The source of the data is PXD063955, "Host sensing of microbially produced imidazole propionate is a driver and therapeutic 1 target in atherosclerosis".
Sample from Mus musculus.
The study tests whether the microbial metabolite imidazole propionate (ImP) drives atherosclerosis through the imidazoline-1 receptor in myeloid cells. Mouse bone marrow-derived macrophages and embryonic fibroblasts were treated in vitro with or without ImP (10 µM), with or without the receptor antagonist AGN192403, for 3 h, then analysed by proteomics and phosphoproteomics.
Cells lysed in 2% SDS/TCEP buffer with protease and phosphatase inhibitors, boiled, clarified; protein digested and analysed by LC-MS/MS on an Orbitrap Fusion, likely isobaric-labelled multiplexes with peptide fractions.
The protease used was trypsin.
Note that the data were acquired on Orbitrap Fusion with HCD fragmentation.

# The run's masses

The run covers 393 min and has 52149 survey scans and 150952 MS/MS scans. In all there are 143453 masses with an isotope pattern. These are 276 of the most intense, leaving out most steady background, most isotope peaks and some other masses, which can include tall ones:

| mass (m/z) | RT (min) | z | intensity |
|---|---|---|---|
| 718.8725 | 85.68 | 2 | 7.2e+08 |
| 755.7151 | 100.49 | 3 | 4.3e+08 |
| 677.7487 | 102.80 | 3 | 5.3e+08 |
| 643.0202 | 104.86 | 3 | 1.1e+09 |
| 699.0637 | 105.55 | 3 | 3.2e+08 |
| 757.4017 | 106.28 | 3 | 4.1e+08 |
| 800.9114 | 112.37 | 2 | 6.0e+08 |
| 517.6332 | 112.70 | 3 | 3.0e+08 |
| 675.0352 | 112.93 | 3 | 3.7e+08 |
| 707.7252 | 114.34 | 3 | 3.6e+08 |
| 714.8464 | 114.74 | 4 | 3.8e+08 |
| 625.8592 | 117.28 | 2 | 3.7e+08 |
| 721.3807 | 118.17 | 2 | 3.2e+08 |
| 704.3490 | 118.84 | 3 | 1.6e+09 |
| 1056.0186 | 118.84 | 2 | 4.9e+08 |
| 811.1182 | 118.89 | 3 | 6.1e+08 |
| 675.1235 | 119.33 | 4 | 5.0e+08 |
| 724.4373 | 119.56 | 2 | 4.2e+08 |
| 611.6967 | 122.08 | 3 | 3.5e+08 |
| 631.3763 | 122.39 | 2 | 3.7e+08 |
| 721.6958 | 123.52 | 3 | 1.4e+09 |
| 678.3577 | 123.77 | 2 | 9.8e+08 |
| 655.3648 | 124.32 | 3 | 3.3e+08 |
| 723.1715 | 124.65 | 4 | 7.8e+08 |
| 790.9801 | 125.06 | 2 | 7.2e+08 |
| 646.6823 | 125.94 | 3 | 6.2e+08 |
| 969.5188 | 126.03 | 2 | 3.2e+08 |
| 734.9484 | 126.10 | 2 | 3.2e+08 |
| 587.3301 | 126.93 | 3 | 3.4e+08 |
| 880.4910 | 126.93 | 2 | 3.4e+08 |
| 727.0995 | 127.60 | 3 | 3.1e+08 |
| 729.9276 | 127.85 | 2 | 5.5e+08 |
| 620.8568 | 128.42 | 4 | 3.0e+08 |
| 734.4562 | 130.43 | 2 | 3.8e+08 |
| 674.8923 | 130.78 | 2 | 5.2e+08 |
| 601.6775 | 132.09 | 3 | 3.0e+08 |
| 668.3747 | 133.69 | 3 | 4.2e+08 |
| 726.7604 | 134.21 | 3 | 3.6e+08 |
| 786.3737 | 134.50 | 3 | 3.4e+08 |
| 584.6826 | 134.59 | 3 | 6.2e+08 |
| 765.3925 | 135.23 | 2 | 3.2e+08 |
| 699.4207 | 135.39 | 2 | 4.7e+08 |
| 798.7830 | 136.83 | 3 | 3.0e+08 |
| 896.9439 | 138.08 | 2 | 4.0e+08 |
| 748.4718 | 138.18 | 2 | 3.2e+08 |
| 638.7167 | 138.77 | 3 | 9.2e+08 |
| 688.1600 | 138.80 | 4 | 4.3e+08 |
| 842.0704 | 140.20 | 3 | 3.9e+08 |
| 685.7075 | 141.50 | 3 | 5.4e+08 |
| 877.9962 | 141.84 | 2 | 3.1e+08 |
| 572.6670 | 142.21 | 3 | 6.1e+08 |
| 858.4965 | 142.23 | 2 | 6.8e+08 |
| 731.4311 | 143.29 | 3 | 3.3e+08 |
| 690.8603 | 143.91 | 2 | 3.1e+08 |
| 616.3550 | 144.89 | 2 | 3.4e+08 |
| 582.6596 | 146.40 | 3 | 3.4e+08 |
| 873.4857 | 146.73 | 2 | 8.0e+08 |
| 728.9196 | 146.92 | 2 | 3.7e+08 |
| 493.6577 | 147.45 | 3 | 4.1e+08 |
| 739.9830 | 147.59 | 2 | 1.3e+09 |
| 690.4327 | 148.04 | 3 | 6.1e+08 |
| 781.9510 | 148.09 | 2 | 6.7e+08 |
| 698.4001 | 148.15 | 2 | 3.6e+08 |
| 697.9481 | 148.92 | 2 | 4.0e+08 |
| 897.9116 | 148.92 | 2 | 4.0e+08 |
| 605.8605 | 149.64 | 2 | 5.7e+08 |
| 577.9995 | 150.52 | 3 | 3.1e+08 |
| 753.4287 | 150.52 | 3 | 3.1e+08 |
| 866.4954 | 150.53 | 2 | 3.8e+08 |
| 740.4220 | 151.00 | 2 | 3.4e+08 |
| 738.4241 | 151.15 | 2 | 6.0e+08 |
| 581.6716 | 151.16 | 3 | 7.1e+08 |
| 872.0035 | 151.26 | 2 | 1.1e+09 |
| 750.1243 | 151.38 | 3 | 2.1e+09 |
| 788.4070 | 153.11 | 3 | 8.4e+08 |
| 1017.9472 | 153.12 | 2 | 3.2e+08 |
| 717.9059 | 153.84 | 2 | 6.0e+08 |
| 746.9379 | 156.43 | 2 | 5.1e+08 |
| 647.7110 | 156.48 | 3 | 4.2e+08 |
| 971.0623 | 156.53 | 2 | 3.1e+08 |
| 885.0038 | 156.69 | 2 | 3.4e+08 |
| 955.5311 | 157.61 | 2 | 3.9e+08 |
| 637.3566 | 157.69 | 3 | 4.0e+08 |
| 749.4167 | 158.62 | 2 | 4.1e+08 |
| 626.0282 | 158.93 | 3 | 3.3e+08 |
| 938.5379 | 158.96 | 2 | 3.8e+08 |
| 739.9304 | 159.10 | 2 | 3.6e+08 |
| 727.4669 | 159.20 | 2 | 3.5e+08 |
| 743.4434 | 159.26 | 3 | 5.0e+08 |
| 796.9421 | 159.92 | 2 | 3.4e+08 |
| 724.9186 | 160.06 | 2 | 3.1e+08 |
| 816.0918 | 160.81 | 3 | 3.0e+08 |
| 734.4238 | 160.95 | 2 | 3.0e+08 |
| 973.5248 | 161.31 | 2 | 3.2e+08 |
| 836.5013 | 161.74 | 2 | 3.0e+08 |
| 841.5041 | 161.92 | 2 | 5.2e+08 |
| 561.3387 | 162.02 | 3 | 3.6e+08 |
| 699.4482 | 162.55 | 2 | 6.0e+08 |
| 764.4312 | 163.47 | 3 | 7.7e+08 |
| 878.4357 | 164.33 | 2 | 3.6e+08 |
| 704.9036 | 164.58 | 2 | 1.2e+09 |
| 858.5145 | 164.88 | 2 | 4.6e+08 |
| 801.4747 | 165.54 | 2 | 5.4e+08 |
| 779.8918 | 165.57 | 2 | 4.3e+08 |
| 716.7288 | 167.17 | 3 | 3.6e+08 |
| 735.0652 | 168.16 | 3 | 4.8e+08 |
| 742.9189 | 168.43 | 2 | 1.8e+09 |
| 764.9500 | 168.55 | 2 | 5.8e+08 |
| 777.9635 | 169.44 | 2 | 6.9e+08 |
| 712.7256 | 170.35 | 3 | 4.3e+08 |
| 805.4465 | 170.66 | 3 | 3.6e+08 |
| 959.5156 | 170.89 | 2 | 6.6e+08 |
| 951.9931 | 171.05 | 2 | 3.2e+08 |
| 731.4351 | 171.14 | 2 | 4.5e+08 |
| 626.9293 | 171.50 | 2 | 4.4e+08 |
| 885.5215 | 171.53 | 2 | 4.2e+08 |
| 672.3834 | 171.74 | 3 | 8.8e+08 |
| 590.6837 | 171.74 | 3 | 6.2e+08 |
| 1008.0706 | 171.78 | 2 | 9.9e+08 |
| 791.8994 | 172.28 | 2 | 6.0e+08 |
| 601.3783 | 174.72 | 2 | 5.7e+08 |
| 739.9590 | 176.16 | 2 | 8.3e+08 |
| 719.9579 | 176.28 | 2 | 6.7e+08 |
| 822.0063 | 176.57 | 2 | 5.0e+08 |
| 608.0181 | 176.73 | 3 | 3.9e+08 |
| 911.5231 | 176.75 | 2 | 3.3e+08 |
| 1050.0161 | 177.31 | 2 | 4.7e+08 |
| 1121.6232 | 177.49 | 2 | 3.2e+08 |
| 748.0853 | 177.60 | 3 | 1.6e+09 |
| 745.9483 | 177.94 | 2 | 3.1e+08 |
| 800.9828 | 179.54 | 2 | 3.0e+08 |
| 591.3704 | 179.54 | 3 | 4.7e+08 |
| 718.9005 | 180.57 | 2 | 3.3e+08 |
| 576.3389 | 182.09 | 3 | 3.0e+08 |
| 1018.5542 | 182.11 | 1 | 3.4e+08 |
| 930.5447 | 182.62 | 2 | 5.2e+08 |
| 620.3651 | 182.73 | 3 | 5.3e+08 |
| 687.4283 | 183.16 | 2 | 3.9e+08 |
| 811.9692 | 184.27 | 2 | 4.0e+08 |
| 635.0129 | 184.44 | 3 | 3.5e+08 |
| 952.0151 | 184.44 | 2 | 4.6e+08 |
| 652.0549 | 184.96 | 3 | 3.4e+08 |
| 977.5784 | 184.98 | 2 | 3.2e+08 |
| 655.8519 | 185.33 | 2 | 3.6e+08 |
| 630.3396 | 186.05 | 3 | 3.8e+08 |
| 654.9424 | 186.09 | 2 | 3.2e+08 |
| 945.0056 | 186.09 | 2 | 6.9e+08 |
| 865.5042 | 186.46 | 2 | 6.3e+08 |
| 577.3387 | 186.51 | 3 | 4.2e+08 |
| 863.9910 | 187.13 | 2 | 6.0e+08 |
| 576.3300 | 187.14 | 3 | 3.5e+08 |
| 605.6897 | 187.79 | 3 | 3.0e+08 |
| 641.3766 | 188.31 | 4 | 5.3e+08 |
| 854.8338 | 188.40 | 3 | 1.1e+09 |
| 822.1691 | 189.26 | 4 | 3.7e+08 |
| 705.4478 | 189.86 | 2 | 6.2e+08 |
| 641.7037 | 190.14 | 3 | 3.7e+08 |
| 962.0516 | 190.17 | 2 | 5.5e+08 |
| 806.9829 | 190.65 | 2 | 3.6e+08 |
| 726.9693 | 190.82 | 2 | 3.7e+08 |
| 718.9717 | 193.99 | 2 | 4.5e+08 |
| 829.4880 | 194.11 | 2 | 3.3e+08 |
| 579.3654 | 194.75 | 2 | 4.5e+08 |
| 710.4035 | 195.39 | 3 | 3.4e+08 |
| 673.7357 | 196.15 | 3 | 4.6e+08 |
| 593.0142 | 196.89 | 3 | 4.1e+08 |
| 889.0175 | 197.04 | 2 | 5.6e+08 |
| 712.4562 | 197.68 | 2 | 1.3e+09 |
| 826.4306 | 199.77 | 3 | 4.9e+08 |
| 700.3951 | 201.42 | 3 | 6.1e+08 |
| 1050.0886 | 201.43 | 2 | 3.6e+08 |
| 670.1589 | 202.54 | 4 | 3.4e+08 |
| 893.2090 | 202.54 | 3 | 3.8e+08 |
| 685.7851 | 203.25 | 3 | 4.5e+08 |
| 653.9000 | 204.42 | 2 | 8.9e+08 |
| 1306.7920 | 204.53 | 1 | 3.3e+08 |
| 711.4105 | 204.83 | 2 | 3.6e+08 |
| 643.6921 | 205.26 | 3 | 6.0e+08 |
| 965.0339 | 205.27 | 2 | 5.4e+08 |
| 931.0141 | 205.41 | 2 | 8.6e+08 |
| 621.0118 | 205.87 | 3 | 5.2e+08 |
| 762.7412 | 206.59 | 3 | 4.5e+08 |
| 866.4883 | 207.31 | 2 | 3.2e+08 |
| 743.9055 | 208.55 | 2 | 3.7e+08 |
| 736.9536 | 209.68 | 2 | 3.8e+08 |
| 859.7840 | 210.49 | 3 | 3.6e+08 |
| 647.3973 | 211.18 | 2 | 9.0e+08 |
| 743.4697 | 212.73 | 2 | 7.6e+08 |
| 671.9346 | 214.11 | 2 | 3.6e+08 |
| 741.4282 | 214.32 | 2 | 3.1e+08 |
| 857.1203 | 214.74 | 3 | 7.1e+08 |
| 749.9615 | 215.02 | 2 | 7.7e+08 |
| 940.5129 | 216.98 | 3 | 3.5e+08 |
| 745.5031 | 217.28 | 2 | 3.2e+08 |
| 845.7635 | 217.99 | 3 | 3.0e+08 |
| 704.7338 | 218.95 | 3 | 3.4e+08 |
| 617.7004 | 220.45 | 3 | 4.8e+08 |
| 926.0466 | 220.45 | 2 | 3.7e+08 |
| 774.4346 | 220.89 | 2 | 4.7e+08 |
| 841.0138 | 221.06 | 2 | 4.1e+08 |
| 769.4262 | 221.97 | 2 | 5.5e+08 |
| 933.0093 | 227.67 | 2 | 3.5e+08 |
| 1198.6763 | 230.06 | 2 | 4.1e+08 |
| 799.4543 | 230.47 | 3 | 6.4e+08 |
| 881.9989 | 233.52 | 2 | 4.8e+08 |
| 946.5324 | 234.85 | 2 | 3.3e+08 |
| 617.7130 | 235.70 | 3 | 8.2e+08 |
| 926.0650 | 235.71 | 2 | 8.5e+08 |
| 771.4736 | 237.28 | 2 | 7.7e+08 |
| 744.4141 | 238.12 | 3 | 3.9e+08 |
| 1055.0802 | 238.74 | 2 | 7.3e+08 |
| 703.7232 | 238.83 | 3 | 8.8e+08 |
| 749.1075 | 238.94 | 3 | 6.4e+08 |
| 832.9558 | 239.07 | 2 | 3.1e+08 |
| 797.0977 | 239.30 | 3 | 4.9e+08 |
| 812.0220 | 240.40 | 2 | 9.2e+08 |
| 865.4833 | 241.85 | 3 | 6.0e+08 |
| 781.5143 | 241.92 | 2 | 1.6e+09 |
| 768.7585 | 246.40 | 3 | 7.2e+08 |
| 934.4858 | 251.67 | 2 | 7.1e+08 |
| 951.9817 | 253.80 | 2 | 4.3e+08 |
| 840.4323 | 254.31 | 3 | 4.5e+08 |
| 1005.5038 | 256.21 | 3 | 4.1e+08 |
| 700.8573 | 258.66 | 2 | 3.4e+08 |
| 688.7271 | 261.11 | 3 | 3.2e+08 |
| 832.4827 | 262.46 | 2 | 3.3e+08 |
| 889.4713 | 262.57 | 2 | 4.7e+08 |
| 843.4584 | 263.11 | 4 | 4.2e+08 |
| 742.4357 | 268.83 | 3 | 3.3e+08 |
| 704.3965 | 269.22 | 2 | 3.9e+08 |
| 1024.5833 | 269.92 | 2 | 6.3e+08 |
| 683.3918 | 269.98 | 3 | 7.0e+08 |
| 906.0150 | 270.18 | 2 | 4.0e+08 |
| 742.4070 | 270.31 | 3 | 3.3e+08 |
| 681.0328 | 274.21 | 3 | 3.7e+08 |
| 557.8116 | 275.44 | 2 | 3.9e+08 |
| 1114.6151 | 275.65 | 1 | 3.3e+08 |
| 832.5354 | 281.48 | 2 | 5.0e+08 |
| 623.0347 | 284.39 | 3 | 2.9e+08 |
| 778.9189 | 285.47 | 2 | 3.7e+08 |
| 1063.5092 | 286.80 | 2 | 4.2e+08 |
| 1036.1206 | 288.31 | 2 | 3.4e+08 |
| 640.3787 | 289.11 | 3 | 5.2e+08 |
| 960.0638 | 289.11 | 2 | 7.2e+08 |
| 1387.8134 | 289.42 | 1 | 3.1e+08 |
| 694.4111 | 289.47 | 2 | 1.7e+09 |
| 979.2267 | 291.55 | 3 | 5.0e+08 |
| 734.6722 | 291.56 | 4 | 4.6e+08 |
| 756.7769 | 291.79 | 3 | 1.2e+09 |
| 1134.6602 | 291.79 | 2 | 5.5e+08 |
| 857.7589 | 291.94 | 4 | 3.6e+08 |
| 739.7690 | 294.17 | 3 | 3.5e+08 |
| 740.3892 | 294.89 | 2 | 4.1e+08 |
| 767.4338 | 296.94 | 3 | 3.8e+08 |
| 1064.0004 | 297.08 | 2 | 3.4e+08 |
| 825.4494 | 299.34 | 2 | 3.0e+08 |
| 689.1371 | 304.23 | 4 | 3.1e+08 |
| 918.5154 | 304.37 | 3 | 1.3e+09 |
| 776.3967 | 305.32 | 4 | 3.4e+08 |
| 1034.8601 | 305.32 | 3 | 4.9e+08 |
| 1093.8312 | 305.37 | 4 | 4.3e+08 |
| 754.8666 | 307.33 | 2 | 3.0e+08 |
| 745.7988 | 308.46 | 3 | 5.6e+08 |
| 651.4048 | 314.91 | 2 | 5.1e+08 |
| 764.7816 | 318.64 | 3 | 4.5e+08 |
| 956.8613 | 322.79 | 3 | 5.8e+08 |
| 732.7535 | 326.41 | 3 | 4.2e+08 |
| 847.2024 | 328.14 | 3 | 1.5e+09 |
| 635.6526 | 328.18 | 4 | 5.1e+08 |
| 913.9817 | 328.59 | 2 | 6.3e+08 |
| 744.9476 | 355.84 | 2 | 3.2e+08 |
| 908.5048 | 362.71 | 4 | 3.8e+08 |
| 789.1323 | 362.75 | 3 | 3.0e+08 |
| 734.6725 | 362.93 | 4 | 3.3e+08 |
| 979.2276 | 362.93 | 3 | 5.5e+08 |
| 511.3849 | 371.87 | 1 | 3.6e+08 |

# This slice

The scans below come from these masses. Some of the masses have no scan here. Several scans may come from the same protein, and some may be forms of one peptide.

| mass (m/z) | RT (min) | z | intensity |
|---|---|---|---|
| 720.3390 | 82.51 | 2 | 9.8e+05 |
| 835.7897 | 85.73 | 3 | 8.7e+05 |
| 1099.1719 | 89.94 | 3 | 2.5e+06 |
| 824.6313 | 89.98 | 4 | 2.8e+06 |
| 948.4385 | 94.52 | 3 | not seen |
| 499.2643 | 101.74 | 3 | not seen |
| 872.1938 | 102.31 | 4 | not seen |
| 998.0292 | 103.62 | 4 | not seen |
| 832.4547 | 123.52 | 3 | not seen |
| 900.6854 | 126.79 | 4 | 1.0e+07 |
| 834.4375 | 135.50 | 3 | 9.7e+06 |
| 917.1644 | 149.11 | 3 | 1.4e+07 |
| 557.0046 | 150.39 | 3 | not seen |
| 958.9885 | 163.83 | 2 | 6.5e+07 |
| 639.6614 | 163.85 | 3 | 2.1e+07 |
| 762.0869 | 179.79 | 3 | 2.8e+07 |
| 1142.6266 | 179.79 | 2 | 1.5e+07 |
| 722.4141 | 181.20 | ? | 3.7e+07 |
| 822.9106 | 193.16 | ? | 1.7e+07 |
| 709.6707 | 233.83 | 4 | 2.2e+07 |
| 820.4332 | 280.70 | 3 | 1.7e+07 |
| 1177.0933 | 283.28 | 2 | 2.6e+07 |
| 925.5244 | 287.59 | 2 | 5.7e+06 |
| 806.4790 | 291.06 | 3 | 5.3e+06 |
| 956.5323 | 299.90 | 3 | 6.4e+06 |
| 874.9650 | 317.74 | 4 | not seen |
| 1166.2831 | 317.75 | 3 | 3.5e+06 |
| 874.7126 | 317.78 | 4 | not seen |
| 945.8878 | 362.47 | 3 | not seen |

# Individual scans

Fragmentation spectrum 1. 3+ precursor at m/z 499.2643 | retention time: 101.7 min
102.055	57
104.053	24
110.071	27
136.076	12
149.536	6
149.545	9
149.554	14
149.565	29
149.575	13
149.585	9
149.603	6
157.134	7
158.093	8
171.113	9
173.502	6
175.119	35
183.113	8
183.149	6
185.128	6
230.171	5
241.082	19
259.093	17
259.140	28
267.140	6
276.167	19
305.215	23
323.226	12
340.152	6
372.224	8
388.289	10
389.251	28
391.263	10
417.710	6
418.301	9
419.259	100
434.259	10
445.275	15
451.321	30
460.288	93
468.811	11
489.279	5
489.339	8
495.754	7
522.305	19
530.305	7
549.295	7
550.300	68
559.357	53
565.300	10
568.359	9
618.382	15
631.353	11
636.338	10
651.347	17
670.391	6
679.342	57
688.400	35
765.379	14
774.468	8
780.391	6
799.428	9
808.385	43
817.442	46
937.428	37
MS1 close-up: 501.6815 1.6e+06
Possible peptides:
* [TMTpro]-NMEEEVAITR: almost certain, 99%
Protein: 2-oxoglutarate dehydrogenase complex component E1 (Ogdh, Q60597)
Fragment ions:
ion	m/z
y1	175.119
y2	276.167
y3	389.251
y4	460.288
y5	559.357
y6	688.400
y7	817.442
b1	419.259
b2	550.300
b3	679.342
b4	808.385
b5	937.428
y1-NH3	158.093
y2-NH3	259.140
y3-NH3	372.224
y6-H2O	670.391
y7-H2O	799.428
a1	391.263
a2	522.305
a3	651.347
a4	780.391
int(AI-CO)	157.134
int(VA)	171.113
int(AI)	185.128
int(EE-H2O)	241.082
int(EE)	259.093
imm E	102.055
imm M	104.053
cleaved tag	305.215

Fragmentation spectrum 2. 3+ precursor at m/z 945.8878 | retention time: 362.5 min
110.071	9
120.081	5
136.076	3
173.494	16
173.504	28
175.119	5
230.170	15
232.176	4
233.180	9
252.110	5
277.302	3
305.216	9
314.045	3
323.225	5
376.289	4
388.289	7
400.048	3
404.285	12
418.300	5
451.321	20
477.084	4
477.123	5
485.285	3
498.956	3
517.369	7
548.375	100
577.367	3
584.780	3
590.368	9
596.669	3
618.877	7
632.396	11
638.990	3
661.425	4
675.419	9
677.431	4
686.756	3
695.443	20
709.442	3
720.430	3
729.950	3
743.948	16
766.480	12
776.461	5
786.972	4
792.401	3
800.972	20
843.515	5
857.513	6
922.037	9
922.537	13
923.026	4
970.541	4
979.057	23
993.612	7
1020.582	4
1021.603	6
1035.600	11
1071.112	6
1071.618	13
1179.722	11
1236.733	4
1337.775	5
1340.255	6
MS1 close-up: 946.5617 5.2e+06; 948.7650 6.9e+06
Possible peptides:
* [TMTpro]-VIDK[TMTpro]DGIHNLENIAFPK[TMTpro]: almost certain, 99%
Protein: Proteasome subunit beta type-2 (Psmb2, Q9R1P3)
Fragment ions:
ion	m/z
y1	451.321
y2	548.375
y3	695.443
y4	766.480
y6	993.612
b1	404.285
b2	517.369
b3	632.396
b5	1179.722
b5 2+	590.368
b6 2+	618.877
b7 2+	675.419
b8 2+	743.948
b9 2+	800.972
b10 2+	857.513
b11 2+	922.037
b12 2+	979.057
b13 2+	1035.600
b14 2+	1071.112
y3-H2O	677.431
b12-NH3 2+	970.541
a1	376.289
int(HN)	252.110
int(IDK[TMTpro])	661.425
imm H	110.071
imm F	120.081
cleaved tag	305.216
b11 2+ iso1	922.537
b14 2+ iso1	1071.618

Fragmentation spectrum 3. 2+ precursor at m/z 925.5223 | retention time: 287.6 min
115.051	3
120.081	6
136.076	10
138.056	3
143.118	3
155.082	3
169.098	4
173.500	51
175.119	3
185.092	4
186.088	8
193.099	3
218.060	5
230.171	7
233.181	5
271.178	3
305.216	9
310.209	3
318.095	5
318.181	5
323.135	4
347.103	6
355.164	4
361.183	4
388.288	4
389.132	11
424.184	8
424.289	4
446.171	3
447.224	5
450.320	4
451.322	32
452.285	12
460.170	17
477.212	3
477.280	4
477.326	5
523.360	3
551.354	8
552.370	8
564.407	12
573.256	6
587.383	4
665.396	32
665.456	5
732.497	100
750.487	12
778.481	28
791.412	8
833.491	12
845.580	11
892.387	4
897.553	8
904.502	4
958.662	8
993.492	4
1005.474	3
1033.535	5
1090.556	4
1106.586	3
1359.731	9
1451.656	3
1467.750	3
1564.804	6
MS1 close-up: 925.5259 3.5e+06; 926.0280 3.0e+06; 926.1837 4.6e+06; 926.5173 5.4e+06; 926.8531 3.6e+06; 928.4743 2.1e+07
Possible peptides:
* FGLEGC[Carbamidomethyl]EVLIPALK[TMTpro]: almost certain, 99%
Protein: 2-oxoglutarate dehydrogenase complex component E1 (Ogdh, Q60597)
Fragment ions:
ion	m/z
y1	451.322
y2	564.407
y4	732.497
y5	845.580
y6	958.662
b3	318.181
b4	447.224
b8	892.387
b9	1005.474
y9-NH3 2+	665.396
int(EGC[Carbamidomethyl])	347.103
int(GC[Carbamidomethyl]EV)	446.171
imm F	120.081
cleaved tag	305.216

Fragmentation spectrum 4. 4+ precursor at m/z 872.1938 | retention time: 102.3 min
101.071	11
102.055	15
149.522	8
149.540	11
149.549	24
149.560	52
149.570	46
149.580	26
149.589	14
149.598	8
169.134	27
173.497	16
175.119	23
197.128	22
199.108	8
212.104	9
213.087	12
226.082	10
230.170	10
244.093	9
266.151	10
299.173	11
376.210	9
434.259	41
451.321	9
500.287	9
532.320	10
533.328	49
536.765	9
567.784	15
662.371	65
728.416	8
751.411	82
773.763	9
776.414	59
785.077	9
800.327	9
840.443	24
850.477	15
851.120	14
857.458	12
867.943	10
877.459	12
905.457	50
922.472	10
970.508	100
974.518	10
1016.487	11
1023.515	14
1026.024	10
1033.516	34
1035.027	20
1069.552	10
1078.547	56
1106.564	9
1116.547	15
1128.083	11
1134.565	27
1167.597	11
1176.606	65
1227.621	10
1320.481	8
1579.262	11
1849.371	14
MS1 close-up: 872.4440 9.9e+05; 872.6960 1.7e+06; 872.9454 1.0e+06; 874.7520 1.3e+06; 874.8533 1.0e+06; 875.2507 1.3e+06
Possible peptides:
* [TMTpro]-EVENEQTPVSEPEEEK[TMTpro]GSQPGPPVER: almost certain, 99%
Protein: Band 4.1-like protein 2 (Epb41l2, O70318)
Fragment ions:
ion	m/z
y1	175.119
y4	500.287
y5 2+	299.173
y7	751.411
y7 2+	376.210
y11 2+	728.416
y13 2+	857.458
y15 2+	970.508
y16 2+	1035.027
y17 2+	1078.547
y18 2+	1128.083
y19 2+	1176.606
b1	434.259
b2	533.328
b3	662.371
b4	776.414
b5	905.457
b6	1033.516
b7	1134.565
y16-H2O 2+	1026.024
y19-H2O 2+	1167.597
b6-NH3	1016.487
b7-H2O	1116.547
a5	877.459
a7	1106.564
precursor-NH3 4+	867.943
int(PV-CO)	169.134
int(PV)	197.128
int(TP)	199.108
int(EN-H2O)	226.082
int(EN)	244.093
int(PEEEK[TMTpro]G)	974.518
imm Q	101.071
imm E	102.055

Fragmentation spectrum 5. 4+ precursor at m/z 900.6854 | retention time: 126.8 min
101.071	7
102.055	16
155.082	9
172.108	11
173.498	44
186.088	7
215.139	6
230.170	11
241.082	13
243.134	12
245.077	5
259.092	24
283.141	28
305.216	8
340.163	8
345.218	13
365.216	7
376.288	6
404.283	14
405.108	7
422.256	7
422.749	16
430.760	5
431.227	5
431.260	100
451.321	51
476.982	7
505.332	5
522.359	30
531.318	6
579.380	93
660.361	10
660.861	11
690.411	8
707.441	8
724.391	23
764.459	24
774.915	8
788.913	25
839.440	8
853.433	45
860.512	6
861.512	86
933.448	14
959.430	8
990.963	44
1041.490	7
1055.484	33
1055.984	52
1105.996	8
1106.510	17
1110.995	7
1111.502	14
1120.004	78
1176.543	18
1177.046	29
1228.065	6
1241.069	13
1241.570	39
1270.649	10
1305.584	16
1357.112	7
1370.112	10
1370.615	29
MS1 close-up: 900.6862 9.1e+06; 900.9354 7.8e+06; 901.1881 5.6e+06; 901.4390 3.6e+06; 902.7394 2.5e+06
Possible peptides:
* [TMTpro]-VTEGTIREEQEEC[Carbamidomethyl]DEELEEEPGQGAK[TMTpro]: almost certain, 99%
Protein: Band 4.1-like protein 2 (Epb41l2, O70318)
Fragment ions:
ion	m/z
y1	451.321
y2	522.359
y3	579.380
y4	707.441
y5	764.459
y6	861.512
y6 2+	431.260
b1	404.283
b2	505.332
b7 2+	531.318
b9 2+	660.361
b10 2+	724.391
b11 2+	788.913
b12 2+	853.433
b13 2+	933.448
b14 2+	990.963
b15 2+	1055.484
b16 2+	1120.004
b17 2+	1176.543
b18 2+	1241.069
b19 2+	1305.584
b20 2+	1370.112
y4-NH3	690.411
y6-NH3 2+	422.749
b16-H2O 2+	1110.995
b16-NH3 2+	1111.502
a1	376.288
int(PG)	155.082
int(GQ)	186.088
int(TI)	215.139
int(EE-H2O)	241.082
int(EL)	243.134
int(DE)	245.077
int(EE)	259.092
int(PGQ)	283.141
int(PGQG)	340.163
int(EC[Carbamidomethyl]D)	405.108
imm Q	101.071
imm E	102.055
cleaved tag	305.216
b9 2+ iso1	660.861
b15 2+ iso1	1055.984
b17 2+ iso1	1177.046
b20 2+ iso1	1370.615

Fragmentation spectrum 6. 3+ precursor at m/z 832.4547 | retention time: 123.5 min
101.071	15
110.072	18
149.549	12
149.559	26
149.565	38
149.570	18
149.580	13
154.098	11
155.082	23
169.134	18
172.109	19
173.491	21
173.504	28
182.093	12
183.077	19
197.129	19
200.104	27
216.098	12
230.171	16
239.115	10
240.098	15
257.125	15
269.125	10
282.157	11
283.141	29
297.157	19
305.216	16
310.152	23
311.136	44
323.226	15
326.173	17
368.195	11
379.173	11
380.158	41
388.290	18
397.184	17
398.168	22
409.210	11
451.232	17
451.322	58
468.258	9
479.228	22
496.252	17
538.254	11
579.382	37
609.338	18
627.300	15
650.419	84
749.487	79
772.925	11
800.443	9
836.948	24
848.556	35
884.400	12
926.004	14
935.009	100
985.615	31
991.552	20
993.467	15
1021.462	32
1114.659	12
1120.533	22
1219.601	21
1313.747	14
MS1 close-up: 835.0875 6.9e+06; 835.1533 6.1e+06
Possible peptides:
* QAGASVLPVETEAQEHVVAQK[TMTpro]: almost certain, 99%
Protein: Band 4.1-like protein 2 (Epb41l2, O70318)
Fragment ions:
ion	m/z
y1	451.322
y2	579.382
y3	650.419
y4	749.487
y5	848.556
y6	985.615
y7	1114.659
y9	1313.747
y12 2+	836.948
y14 2+	935.009
y15 2+	991.552
b2	200.104
b3	257.125
y14-H2O 2+	926.004
b2-H2O	182.093
b2-NH3	183.077
b3-H2O	239.115
b3-NH3	240.098
b4-H2O	310.152
b4-NH3	311.136
b5-H2O	397.184
b5-NH3	398.168
b6-H2O	496.252
b7-H2O	609.338
a1	101.071
a2	172.109
int(PV-CO)	169.134
int(PV)	197.129
int(GAS)	216.098
int(PVE)	326.173
int(PVETEA)	627.300
imm H	110.072
cleaved tag	305.216

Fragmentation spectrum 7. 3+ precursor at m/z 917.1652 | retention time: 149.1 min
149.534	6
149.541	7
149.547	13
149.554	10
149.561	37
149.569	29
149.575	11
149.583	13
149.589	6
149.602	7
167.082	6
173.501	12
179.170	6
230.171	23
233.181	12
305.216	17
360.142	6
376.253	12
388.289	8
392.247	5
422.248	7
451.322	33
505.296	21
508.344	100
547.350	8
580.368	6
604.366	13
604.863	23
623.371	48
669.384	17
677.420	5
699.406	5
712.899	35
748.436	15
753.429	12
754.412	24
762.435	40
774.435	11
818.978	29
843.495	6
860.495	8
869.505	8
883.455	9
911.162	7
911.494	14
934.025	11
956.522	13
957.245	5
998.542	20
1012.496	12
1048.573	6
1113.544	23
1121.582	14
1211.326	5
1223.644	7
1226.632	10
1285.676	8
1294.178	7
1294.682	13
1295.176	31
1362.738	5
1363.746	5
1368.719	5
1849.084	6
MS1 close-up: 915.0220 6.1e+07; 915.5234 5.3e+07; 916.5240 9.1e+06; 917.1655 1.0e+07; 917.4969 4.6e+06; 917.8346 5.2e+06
Possible peptides:
* [TMTpro]-AEVGK[TMTpro]DESVITEEMN[Deamidated]GK[TMTpro]: almost certain, 99%
Protein: Band 4.1-like protein 2 (Epb41l2, O70318)
Fragment ions:
ion	m/z
y1	451.322
y2	508.344
y3	623.371
y4	754.412
y5	883.455
y6	1012.496
y7	1113.544
y8	1226.632
b1	376.253
b2	505.296
b3	604.366
b5 2+	547.350
b6 2+	604.863
b7 2+	669.384
b8 2+	712.899
b9 2+	762.435
b10 2+	818.978
b11 2+	869.505
b12 2+	934.025
b13 2+	998.542
b15 2+	1121.582
b9-H2O 2+	753.429
b11-H2O 2+	860.495
precursor-H2O 3+	911.162
precursor-NH3 3+	911.494
int(TEE)	360.142
cleaved tag	305.216

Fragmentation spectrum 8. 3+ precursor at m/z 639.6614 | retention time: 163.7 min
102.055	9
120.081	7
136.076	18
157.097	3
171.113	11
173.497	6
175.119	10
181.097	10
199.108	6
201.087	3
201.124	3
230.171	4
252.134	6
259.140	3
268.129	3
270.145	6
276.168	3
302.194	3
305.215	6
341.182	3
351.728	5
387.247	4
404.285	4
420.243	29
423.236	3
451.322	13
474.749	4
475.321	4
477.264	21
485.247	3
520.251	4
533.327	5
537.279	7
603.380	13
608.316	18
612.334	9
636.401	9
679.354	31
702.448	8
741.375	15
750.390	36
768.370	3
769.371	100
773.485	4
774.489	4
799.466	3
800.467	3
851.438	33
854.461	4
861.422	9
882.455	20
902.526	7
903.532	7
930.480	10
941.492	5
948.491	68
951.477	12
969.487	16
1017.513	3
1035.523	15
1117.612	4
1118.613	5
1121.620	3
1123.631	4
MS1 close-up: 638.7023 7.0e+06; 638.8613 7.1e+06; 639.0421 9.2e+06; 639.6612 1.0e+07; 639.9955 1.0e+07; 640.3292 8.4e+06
Possible peptides:
* [TMTpro]-N[Deamidated]GYELSPTAAANFTR: almost certain, 99%
Protein: Proteasome subunit beta type-2 (Psmb2, Q9R1P3)
Fragment ions:
ion	m/z
y1	175.119
y2	276.168
y3	423.236
y4	537.279
y5	608.316
y6	679.354
y7	750.390
y8	851.438
y9	948.491
y9 2+	474.749
y10	1035.523
b1	420.243
b2	477.264
b4	769.371
b5	882.455
b6	969.487
y2-NH3	259.140
y4-NH3	520.251
y9-H2O	930.480
y10-H2O	1017.513
b6-H2O	951.477
a3	612.334
a4	741.375
a5	854.461
a6	941.492
int(PT-CO)	171.113
int(PT-H2O)	181.097
int(PT)	199.108
int(LS)	201.124
int(PTA-H2O)	252.134
int(PTA)	270.145
int(PTAA)	341.182
imm E	102.055
imm F	120.081
imm Y	136.076
cleaved tag	305.215

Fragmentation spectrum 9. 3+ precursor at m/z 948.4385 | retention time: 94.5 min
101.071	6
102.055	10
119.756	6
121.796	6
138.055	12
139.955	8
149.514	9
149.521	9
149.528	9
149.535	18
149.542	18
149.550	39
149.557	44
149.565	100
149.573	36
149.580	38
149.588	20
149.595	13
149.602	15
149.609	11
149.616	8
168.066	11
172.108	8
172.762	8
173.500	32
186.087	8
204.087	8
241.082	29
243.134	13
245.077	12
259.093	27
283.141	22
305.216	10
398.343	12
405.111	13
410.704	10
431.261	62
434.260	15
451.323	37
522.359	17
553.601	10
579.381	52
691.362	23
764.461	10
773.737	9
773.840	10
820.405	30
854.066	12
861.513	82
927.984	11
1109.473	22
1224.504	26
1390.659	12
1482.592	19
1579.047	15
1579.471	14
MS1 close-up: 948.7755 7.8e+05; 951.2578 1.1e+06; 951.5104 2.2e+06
Compared with scan 5, this peptide measures about 756.42 Da lighter. Recurring here: that scan's y1, y2, y3, y5, y6 and y6 2+.
Possible peptides:
* [TMTpro]-EEQEEC[Carbamidomethyl]DEELEEEPGQGAK[TMTpro]: almost certain, 99%
Protein: Band 4.1-like protein 2 (Epb41l2, O70318)
Fragment ions:
ion	m/z
y1	451.323
y2	522.359
y3	579.381
y5	764.461
y6	861.513
y6 2+	431.261
b1	434.260
b3	691.362
b4	820.405
b6	1109.473
b7	1224.504
b9	1482.592
int(PGQ)	283.141
int(EC[Carbamidomethyl]D)	405.111
imm Q	101.071
imm E	102.055
cleaved tag	305.216

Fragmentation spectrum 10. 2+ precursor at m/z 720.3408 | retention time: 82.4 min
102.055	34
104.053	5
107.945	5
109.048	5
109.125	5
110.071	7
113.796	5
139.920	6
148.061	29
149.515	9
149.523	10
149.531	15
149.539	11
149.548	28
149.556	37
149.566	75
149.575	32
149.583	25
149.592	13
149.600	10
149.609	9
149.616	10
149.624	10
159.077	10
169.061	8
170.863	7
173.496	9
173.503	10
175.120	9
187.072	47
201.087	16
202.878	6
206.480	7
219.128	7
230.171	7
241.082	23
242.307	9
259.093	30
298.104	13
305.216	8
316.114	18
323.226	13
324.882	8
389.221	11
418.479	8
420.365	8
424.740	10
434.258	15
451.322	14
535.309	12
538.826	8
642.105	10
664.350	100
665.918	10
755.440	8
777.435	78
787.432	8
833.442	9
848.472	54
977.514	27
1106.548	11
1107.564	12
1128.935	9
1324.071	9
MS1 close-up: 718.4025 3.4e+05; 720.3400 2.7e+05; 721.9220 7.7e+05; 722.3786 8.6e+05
Possible peptides:
* [TMTpro]-ETELAEEGEE: almost certain, 99%
Protein: Band 4.1-like protein 2 (Epb41l2, O70318)
Fragment ions:
ion	m/z
y1	148.061
b1	434.258
b2	535.309
b3	664.350
b4	777.435
b5	848.472
b6	977.514
b7	1106.548
y2-H2O	259.093
y3-H2O	316.114
imm E	102.055
cleaved tag	305.216

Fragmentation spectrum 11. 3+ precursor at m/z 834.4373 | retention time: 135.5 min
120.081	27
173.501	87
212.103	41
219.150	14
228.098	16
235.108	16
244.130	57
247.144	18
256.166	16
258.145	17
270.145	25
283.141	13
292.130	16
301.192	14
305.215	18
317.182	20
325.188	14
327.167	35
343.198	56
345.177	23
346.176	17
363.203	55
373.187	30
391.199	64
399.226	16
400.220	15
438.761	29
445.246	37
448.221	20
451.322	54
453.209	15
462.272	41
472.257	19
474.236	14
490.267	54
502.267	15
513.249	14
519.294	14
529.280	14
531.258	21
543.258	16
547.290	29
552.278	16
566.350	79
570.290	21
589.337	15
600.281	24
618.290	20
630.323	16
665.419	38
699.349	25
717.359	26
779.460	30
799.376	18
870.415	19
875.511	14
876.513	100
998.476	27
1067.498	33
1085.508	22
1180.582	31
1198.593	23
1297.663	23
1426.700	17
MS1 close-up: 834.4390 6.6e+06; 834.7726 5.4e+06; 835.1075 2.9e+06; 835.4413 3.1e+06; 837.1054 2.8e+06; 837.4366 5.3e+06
Possible peptides:
* SSLATMAHAQSLVEAQPNVDK[TMTpro]: almost certain, 99%
Protein: 2-oxoglutarate dehydrogenase complex component E1 (Ogdh, Q60597)
Fragment ions:
ion	m/z
y1	451.322
y2	566.350
y3	665.419
y4	779.460
y5	876.513
y5 2+	438.761
b8	799.376
b9	870.415
b10	998.476
b11	1085.508
b11 2+	543.258
b12	1198.593
b13	1297.663
b14	1426.700
b3-H2O	270.145
b11-H2O	1067.498
b12-H2O	1180.582
int(AQSL)	400.220
cleaved tag	305.215

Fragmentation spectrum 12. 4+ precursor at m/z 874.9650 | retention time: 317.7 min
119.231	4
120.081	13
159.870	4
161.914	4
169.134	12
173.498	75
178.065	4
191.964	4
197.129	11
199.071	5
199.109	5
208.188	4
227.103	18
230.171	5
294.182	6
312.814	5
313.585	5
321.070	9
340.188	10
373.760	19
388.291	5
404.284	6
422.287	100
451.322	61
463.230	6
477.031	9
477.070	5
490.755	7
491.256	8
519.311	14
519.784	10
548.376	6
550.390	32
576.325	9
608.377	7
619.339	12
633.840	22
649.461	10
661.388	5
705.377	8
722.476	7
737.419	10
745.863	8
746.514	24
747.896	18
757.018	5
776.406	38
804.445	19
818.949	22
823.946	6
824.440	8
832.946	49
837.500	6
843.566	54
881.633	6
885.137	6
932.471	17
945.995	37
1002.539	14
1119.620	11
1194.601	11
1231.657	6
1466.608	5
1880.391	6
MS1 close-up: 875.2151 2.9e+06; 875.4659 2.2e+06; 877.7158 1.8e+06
Possible peptides:
* [TMTpro]-VN[Deamidated]GEVPHLDLDGLPEIIC[Carbamidomethyl]C[Carbamidomethyl]SEPPVVK[TMTpro] picked at isotope +1: highly likely, 90%
Protein: Band 4.1-like protein 2 (Epb41l2, O70318)
Fragment ions:
ion	m/z
y1	451.322
y2	550.390
y3	649.461
y4	746.514
y4 2+	373.760
y5	843.566
y5 2+	422.287
b1	404.284
b2	519.311
b4	705.377
b5	804.445
b7 2+	519.784
b9 2+	633.840
b11 2+	747.896
b12 2+	776.406
b13 2+	832.946
b15 2+	945.995
b16 2+	1002.539
b13-H2O 2+	823.946
b13-NH3 2+	824.440
int(VP-CO)	169.134
int(VP)	197.129
int(PE-CO)	199.109
int(PE)	227.103
int(PPV)	294.182
int(C[Carbamidomethyl]C[Carbamidomethyl])	321.070
int(LPE)	340.188
int(EVPH)	463.230

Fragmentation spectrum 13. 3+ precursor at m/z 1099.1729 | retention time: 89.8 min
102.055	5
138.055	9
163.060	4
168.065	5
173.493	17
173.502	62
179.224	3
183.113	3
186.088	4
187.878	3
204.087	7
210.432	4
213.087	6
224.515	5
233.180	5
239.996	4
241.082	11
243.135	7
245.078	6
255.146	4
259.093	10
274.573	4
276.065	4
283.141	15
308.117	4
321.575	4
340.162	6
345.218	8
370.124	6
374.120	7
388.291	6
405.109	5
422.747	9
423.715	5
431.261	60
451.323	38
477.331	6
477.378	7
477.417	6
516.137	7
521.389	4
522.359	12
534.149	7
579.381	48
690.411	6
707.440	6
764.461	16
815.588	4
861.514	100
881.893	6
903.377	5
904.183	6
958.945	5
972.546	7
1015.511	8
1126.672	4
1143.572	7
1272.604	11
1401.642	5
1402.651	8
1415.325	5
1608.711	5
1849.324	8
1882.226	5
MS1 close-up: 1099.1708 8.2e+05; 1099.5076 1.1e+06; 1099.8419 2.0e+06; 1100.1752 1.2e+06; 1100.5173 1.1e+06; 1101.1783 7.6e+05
Against scan 5, the neutral mass is about 304.22 Da lighter. Shared peaks include that scan's y1, y2, y3, y4, y5, y6 and y6 2+. Moved by the same mass, divided by the ion's charge: that scan's b15 2+ to 903.377.
Possible peptides:
* VTEGTIREEQEEC[Carbamidomethyl]DEELEEEPGQGAK[TMTpro]: highly likely, 90%
Protein: Band 4.1-like protein 2 (Epb41l2, O70318)
Fragment ions:
ion	m/z
y1	451.323
y2	522.359
y3	579.381
y4	707.440
y5	764.461
y6	861.514
y6 2+	431.261
b9	1015.511
b10	1143.572
b11	1272.604
b12	1401.642
b15 2+	903.377
y4-NH3	690.411
y6-NH3 2+	422.747
y7-H2O	972.546
b2-H2O	183.113
int(GQ)	186.088
int(EE-H2O)	241.082
int(EL)	243.135
int(DE)	245.078
int(EE)	259.093
int(C[Carbamidomethyl]D)	276.065
int(PGQ)	283.141
int(PGQG)	340.162
int(DEE)	374.120
int(EC[Carbamidomethyl]D)	405.109
int(EEC[Carbamidomethyl]D)	534.149
imm E	102.055
b12 iso1	1402.651

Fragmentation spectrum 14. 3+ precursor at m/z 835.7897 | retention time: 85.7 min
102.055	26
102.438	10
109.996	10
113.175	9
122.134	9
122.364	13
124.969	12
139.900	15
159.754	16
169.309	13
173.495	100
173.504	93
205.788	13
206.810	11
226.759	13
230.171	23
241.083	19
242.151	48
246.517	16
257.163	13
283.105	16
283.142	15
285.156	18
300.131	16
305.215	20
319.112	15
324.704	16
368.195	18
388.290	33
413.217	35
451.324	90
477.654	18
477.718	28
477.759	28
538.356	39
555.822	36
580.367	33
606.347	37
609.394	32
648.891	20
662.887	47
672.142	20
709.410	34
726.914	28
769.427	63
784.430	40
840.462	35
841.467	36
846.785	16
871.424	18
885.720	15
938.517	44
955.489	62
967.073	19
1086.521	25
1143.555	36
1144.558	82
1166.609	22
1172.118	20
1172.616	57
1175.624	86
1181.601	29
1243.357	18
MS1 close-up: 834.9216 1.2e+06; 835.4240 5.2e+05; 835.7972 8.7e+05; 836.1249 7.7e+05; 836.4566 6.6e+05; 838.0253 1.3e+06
Possible peptides:
* [TMTpro]-DK[TMTpro]EETIQDTQEEK[TMTpro]: almost certain, 99%
Protein: Band 4.1-like protein 2 (Epb41l2, O70318)
Fragment ions:
ion	m/z
y1	451.324
y2	580.367
y3	709.410
y5	938.517
y7	1181.601
b4 2+	555.822
b5 2+	606.347
b6 2+	662.887
b7 2+	726.914
b8 2+	784.430
imm E	102.055
cleaved tag	305.215

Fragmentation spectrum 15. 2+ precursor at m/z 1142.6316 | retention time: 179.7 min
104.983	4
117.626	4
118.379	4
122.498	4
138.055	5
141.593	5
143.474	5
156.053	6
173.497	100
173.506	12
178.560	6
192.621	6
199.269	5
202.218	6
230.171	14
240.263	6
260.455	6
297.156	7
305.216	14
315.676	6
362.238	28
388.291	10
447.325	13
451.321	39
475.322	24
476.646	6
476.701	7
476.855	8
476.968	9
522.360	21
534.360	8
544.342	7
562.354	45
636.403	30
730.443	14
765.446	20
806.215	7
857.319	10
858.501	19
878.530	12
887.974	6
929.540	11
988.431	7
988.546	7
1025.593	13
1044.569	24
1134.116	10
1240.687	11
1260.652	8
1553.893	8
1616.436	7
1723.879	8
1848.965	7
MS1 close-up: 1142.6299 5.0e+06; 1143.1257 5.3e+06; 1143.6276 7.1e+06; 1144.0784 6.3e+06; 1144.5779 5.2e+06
Possible peptides:
* [TMTpro]-GLSPAQADSQFLENAK[TMTpro]: almost certain, 99%
Protein: Band 4.1-like protein 2 (Epb41l2, O70318)
Fragment ions:
ion	m/z
y1	451.321
y2	522.360
y3	636.403
y4	765.446
y5	878.530
y6	1025.593
y8	1240.687
b1	362.238
b2	475.322
b3	562.354
b5	730.443
b6	858.501
b7	929.540
b8	1044.569
b3-H2O	544.342
a2	447.325
a3	534.360
precursor-NH3 2+	1134.116
int(PAQ)	297.156
cleaved tag	305.216

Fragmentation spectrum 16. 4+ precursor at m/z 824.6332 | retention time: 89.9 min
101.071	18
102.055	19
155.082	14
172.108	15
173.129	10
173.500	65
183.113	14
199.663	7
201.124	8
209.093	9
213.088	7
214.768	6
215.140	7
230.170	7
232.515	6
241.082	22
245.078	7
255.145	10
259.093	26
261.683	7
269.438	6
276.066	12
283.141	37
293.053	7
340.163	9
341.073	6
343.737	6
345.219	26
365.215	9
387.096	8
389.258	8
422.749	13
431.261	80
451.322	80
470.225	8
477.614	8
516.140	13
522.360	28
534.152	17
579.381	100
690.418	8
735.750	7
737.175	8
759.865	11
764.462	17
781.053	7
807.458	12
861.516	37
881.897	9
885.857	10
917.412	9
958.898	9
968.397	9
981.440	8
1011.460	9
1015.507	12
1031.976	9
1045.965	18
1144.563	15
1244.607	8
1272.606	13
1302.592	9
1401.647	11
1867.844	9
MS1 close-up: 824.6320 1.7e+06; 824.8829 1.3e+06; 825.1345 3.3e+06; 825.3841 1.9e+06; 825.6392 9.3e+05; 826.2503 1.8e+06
Same neutral mass as scan 13, at another charge and at about the same time. Recurring here: that scan's b11, b12, y1, y2, y3, y5, y6 and y6 2+.
Possible peptides:
* VTEGTIREEQEEC[Carbamidomethyl]DEELEEEPGQGAK[TMTpro]: highly likely, 90%
Protein: Band 4.1-like protein 2 (Epb41l2, O70318)
Fragment ions:
ion	m/z
y1	451.322
y2	522.360
y2 2+	261.683
y3	579.381
y5	764.462
y6	861.516
y6 2+	431.261
b2	201.124
b9	1015.507
b11	1272.606
b12	1401.647
y4-NH3	690.418
y6-NH3 2+	422.749
b2-H2O	183.113
b5-H2O	470.225
b16-H2O 2+	958.898
a2	173.129
int(PG)	155.082
int(TI)	215.140
int(EE-H2O)	241.082
int(DE)	245.078
int(EE)	259.093
int(C[Carbamidomethyl]D)	276.066
int(PGQ)	283.141
int(PGQG)	340.163
int(EEC[Carbamidomethyl]D)	534.152
imm Q	101.071
imm E	102.055

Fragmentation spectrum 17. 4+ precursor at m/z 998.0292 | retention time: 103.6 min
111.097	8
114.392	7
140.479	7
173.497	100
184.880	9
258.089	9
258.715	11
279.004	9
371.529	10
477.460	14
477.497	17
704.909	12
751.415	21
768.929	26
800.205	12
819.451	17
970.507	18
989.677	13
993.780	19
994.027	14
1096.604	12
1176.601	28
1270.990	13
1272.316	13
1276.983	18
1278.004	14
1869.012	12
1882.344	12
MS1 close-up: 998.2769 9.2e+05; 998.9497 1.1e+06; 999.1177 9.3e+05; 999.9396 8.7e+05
Against scan 4, this peptide measures about 503.34 Da heavier. Recurring here: that scan's y7, y15 2+ and y19 2+.
Possible peptides:
* [TMTpro]-AK[TMTpro]EVENEQTPVSEPEEEK[TMTpro]GSQPGPPVER: about even, 60%
* anything else: about even, 40%
Protein: Band 4.1-like protein 2 (Epb41l2, O70318), if the peptide is right
Fragment ions:
ion	m/z
y7	751.415
y15 2+	970.507
y19 2+	1176.601
b7 2+	704.909
b8 2+	768.929
b9 2+	819.451
b27 3+	1272.316
precursor-NH3 4+	993.780
precursor-NH3 4+ iso1	994.027

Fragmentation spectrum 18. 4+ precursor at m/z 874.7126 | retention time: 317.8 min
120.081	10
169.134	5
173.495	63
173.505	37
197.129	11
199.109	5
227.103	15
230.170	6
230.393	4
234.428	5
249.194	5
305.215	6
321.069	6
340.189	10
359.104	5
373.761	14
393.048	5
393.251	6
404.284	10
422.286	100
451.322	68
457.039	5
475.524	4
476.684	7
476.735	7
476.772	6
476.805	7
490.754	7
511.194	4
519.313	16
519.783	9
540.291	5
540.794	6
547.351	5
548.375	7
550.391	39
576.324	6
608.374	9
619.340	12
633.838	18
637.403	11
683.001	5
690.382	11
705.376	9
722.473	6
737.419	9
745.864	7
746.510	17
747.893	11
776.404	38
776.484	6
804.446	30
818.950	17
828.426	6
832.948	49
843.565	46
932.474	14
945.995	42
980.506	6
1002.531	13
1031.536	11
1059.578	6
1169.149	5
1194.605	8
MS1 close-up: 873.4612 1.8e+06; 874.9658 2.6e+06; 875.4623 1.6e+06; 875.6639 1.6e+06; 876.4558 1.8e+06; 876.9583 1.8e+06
Possible peptides:
* [TMTpro]-VN[Deamidated]GEVPHLDLDGLPEIIC[Carbamidomethyl]C[Carbamidomethyl]SEPPVVK[TMTpro]: almost certain, 99%
Protein: Band 4.1-like protein 2 (Epb41l2, O70318)
Fragment ions:
ion	m/z
y1	451.322
y2	550.391
y4	746.510
y4 2+	373.761
y5	843.565
y5 2+	422.286
y25 3+	1031.536
b1	404.284
b2	519.313
b4	705.376
b5	804.446
b7 2+	519.783
b9 2+	633.838
b10 2+	690.382
b11 2+	747.893
b12 2+	776.404
b13 2+	832.948
b15 2+	945.995
b16 2+	1002.531
int(VP-CO)	169.134
int(VP)	197.129
int(PE-CO)	199.109
int(PE)	227.103
int(C[Carbamidomethyl]C[Carbamidomethyl])	321.069
int(LPE)	340.189
int(PPVV)	393.251
cleaved tag	305.215

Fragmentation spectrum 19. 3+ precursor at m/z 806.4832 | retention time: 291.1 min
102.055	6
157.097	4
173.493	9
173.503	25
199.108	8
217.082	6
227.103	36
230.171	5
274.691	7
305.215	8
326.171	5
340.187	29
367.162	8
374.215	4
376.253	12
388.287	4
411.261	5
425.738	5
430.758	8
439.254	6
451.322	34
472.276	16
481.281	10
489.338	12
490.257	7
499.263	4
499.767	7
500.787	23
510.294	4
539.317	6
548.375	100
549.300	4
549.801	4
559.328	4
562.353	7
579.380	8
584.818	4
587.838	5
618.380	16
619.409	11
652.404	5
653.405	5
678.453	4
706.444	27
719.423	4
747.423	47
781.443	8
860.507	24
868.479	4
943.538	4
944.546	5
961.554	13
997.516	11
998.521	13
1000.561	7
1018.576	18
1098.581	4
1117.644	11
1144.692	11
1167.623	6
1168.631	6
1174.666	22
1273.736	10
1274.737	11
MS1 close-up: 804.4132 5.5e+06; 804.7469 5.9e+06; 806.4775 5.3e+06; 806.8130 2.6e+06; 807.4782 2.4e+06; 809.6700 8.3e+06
Possible peptides:
* [TMTpro]-AIEEITGVGVPELVSAPK[TMTpro]: highly likely, 90%
Protein: Fanconi anemia group D2 protein homolog (Fancd2, Q80V62)
Fragment ions:
ion	m/z
y1	451.322
y2	548.375
y2 2+	274.691
y3	619.409
y4	706.444
y8	1144.692
b1	376.253
b2	489.338
b3	618.380
b4	747.423
b5	860.507
b6	961.554
b7	1018.576
b8	1117.644
b9	1174.666
b10	1273.736
b6-H2O	943.538
b7-H2O	1000.561
a4	719.423
int(GV)	157.097
int(PE-CO)	199.108
int(PE)	227.103
int(VPE)	326.171
int(PEL)	340.187
int(VPEL)	439.254
imm E	102.055
cleaved tag	305.215
b10 iso1	1274.737
Likely co-fragmented peptide: [TMTpro]-AYLESEVAISEELVQK[TMTpro] [z=3] - b2 539.317, y2 579.380, b3 652.404, y3 678.453, b4 781.443, b5 868.479, b6 997.516, b8 1167.623

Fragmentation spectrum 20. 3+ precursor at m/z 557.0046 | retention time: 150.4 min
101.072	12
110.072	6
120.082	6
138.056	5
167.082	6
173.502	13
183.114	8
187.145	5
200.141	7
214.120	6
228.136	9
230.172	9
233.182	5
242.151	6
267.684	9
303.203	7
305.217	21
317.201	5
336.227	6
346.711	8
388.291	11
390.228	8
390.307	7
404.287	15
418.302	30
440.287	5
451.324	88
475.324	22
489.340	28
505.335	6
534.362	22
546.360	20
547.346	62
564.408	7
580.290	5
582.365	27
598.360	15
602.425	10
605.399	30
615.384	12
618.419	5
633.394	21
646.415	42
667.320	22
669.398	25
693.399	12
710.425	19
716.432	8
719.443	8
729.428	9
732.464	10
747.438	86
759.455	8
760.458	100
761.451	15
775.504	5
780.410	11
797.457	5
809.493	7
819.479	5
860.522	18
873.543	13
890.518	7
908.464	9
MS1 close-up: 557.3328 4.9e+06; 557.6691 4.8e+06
Possible peptides:
* [TMTpro]-VAASNIVQMK[TMTpro]: almost certain, 99%
Protein: Proteasome subunit beta type-2 (Psmb2, Q9R1P3)
Fragment ions:
ion	m/z
y1	451.324
y2	582.365
y3	710.425
y4	809.493
b1	404.287
b2	475.324
b3	546.360
b4	633.394
b5	747.438
b6	860.522
y3-NH3	693.399
b4-H2O	615.384
b5-H2O	729.428
a4	605.399
a5	719.443
imm Q	101.072
cleaved tag	305.217
Likely co-fragmented peptide: [TMTpro]-LEVNLQAM[Oxidation]K[TMTpro] [z=3] - b2 547.346, y2 598.360, b3 646.415, y3 669.398, b4 760.458, y4 797.457, b5 873.543

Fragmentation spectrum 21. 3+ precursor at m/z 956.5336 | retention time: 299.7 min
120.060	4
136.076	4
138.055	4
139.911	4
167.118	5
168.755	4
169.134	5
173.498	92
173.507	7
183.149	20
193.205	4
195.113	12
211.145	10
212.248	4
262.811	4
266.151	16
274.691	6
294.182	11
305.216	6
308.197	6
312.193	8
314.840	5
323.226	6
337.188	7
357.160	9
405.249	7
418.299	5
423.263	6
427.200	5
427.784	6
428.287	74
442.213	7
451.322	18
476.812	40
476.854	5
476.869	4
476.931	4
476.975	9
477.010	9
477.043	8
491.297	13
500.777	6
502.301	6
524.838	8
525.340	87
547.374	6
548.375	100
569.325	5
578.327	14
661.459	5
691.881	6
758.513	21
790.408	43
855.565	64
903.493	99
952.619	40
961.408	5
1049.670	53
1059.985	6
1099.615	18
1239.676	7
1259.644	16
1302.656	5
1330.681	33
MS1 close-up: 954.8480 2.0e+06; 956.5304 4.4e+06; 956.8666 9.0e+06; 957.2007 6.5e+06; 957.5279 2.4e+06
Possible peptides:
* [TMTpro]-WSPDIPAC[Carbamidomethyl]ARITC[Carbamidomethyl]PPPPVPK[TMTpro]: more likely than not, 70%
* anything else: less likely, 30%
Protein: Beta-2-glycoprotein 1 (Apoh, Q01339), if the peptide is right
Fragment ions:
ion	m/z
y1	451.322
y2	548.375
y2 2+	274.691
b1	491.297
b2	578.327
b4	790.408
b5	903.493
b9	1302.656
int(PPV)	294.182
int(IPAC[Carbamidomethyl])	442.213
cleaved tag	305.216

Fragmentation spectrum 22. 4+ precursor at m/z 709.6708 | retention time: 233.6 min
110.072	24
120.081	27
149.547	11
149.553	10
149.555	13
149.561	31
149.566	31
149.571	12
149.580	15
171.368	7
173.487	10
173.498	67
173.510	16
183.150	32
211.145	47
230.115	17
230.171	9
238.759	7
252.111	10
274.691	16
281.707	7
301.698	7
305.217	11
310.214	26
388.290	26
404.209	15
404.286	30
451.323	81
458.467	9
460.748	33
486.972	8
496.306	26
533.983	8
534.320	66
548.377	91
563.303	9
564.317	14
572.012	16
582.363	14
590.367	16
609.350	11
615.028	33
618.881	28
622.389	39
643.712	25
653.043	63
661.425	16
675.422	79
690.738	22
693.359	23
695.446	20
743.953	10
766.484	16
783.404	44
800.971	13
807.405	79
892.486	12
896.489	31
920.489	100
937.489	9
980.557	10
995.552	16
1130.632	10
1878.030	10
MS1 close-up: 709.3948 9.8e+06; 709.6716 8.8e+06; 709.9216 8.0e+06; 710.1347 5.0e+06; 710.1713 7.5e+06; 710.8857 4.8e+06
The same neutral mass as scan 2, in a different charge state, but 129 min earlier. Shared peaks include that scan's b6 2+, b7 2+, b8 2+, b9 2+, y1, y2, y3 and y4.
Possible peptides:
* [TMTpro]-VIDK[TMTpro]DGIHNLENIAFPK[TMTpro]: almost certain, 99%
Protein: Proteasome subunit beta type-2 (Psmb2, Q9R1P3)
Fragment ions:
ion	m/z
y1	451.323
y2	548.377
y2 2+	274.691
y3	695.446
y4	766.484
y11 3+	533.983
b1	404.286
b5 2+	590.367
b6 2+	618.881
b7 2+	675.422
b8 2+	743.953
b8 3+	496.306
b9 2+	800.971
b9 3+	534.320
b10 3+	572.012
b11 3+	615.028
b12 3+	653.043
b13 3+	690.738
int(HN)	252.111
int(IDK[TMTpro])	661.425
imm H	110.072
imm F	120.081
cleaved tag	305.217

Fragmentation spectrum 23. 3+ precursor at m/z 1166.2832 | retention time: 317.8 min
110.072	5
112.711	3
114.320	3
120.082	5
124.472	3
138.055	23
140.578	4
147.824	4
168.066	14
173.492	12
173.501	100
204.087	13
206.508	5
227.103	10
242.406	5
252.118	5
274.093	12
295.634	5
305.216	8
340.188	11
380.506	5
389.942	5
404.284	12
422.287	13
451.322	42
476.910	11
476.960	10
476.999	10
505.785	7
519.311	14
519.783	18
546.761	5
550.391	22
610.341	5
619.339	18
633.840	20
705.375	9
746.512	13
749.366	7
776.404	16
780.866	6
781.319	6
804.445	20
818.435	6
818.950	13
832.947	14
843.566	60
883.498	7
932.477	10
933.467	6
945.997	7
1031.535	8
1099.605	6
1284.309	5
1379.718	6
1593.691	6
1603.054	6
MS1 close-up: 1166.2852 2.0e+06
Possible peptides:
* [TMTpro]-VN[Deamidated]GEVPHLDLDGLPEIIC[Carbamidomethyl]C[Carbamidomethyl]SEPPVVK[TMTpro] picked at isotope +1: highly likely, 90%
Protein: Band 4.1-like protein 2 (Epb41l2, O70318)
Fragment ions:
ion	m/z
y1	451.322
y2	550.391
y4	746.512
y5	843.566
y5 2+	422.287
y8 2+	610.341
y25 3+	1031.535
b1	404.284
b2	519.311
b4	705.375
b5	804.445
b7 2+	519.783
b9 2+	633.840
b12 2+	776.404
b13 2+	832.947
b15 2+	945.997
int(PE)	227.103
int(LPE)	340.188
imm H	110.072
cleaved tag	305.216

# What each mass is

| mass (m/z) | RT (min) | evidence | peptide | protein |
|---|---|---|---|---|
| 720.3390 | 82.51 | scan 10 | [TMTpro]-ETELAEEGEE | Epb41l2 |
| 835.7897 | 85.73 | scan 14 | [TMTpro]-DK[TMTpro]EETIQDTQEEK[TMTpro] | Epb41l2 |
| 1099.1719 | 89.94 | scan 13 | VTEGTIREEQEEC[Carbamidomethyl]DEELEEEPGQGAK[TMTpro] | Epb41l2 |
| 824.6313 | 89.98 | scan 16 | VTEGTIREEQEEC[Carbamidomethyl]DEELEEEPGQGAK[TMTpro] | Epb41l2 |
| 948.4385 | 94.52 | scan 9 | [TMTpro]-EEQEEC[Carbamidomethyl]DEELEEEPGQGAK[TMTpro] | Epb41l2 |
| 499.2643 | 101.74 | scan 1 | [TMTpro]-NMEEEVAITR | Ogdh |
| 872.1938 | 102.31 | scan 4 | [TMTpro]-EVENEQTPVSEPEEEK[TMTpro]GSQPGPPVER | Epb41l2 |
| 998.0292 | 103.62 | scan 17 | [TMTpro]-AK[TMTpro]EVENEQTPVSEPEEEK[TMTpro]GSQPGPPVER (uncertain) | Epb41l2, if the peptide is right |
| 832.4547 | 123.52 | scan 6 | QAGASVLPVETEAQEHVVAQK[TMTpro] | Epb41l2 |
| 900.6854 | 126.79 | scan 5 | [TMTpro]-VTEGTIREEQEEC[Carbamidomethyl]DEELEEEPGQGAK[TMTpro] | Epb41l2 |
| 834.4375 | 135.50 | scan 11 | SSLATMAHAQSLVEAQPNVDK[TMTpro] | Ogdh |
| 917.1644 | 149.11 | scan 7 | [TMTpro]-AEVGK[TMTpro]DESVITEEMN[Deamidated]GK[TMTpro] | Epb41l2 |
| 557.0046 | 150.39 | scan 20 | [TMTpro]-VAASNIVQMK[TMTpro] | Psmb2 |
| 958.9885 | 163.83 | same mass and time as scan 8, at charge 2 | [TMTpro]-N[Deamidated]GYELSPTAAANFTR | Psmb2 |
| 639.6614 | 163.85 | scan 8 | [TMTpro]-N[Deamidated]GYELSPTAAANFTR | Psmb2 |
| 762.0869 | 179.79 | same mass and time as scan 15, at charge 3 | [TMTpro]-GLSPAQADSQFLENAK[TMTpro] | Epb41l2 |
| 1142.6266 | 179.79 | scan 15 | [TMTpro]-GLSPAQADSQFLENAK[TMTpro] | Epb41l2 |
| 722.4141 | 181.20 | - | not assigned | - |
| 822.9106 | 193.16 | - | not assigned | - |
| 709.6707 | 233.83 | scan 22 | [TMTpro]-VIDK[TMTpro]DGIHNLENIAFPK[TMTpro] | Psmb2 |
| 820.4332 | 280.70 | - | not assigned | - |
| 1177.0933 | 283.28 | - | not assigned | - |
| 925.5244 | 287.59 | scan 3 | FGLEGC[Carbamidomethyl]EVLIPALK[TMTpro] | Ogdh |
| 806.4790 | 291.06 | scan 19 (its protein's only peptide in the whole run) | [TMTpro]-AIEEITGVGVPELVSAPK[TMTpro] | Fancd2 (rests on one peptide) |
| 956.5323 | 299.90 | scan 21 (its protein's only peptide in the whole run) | [TMTpro]-WSPDIPAC[Carbamidomethyl]ARITC[Carbamidomethyl]PPPPVPK[TMTpro] (uncertain) | Apoh, if the peptide is right (rests on one peptide) |
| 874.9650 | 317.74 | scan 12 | [TMTpro]-VN[Deamidated]GEVPHLDLDGLPEIIC[Carbamidomethyl]C[Carbamidomethyl]SEPPVVK[TMTpro] picked at isotope +1 | Epb41l2 |
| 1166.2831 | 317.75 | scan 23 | [TMTpro]-VN[Deamidated]GEVPHLDLDGLPEIIC[Carbamidomethyl]C[Carbamidomethyl]SEPPVVK[TMTpro] picked at isotope +1 | Epb41l2 |
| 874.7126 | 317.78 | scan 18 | [TMTpro]-VN[Deamidated]GEVPHLDLDGLPEIIC[Carbamidomethyl]C[Carbamidomethyl]SEPPVVK[TMTpro] | Epb41l2 |
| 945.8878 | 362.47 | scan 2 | [TMTpro]-VIDK[TMTpro]DGIHNLENIAFPK[TMTpro] | Psmb2 |

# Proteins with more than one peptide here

- Scans 1, 3 and 11: 3 peptides of 2-oxoglutarate dehydrogenase complex component E1 (Ogdh, Q60597). These scans cover residues 102-122, 278-291 and 920-929 of its 1023 residues.
- Scans 2, 8, 20 and 22: 3 peptides of Proteasome subunit beta type-2 (Psmb2, Q9R1P3). These scans cover residues 20-29, 71-85 and 182-198 of its 201 residues.
- Scans 4, 5, 6, 7, 9, 10, 12, 13, 14, 15, 16, 18 and 23: 9 peptides of Band 4.1-like protein 2 (Epb41l2, O70318). These scans cover residues 29-54, 165-177, 377-392, 679-695, 744-769, 785-805, 832-857 and 979-988 of its 988 residues. Scan 17 may belong here too.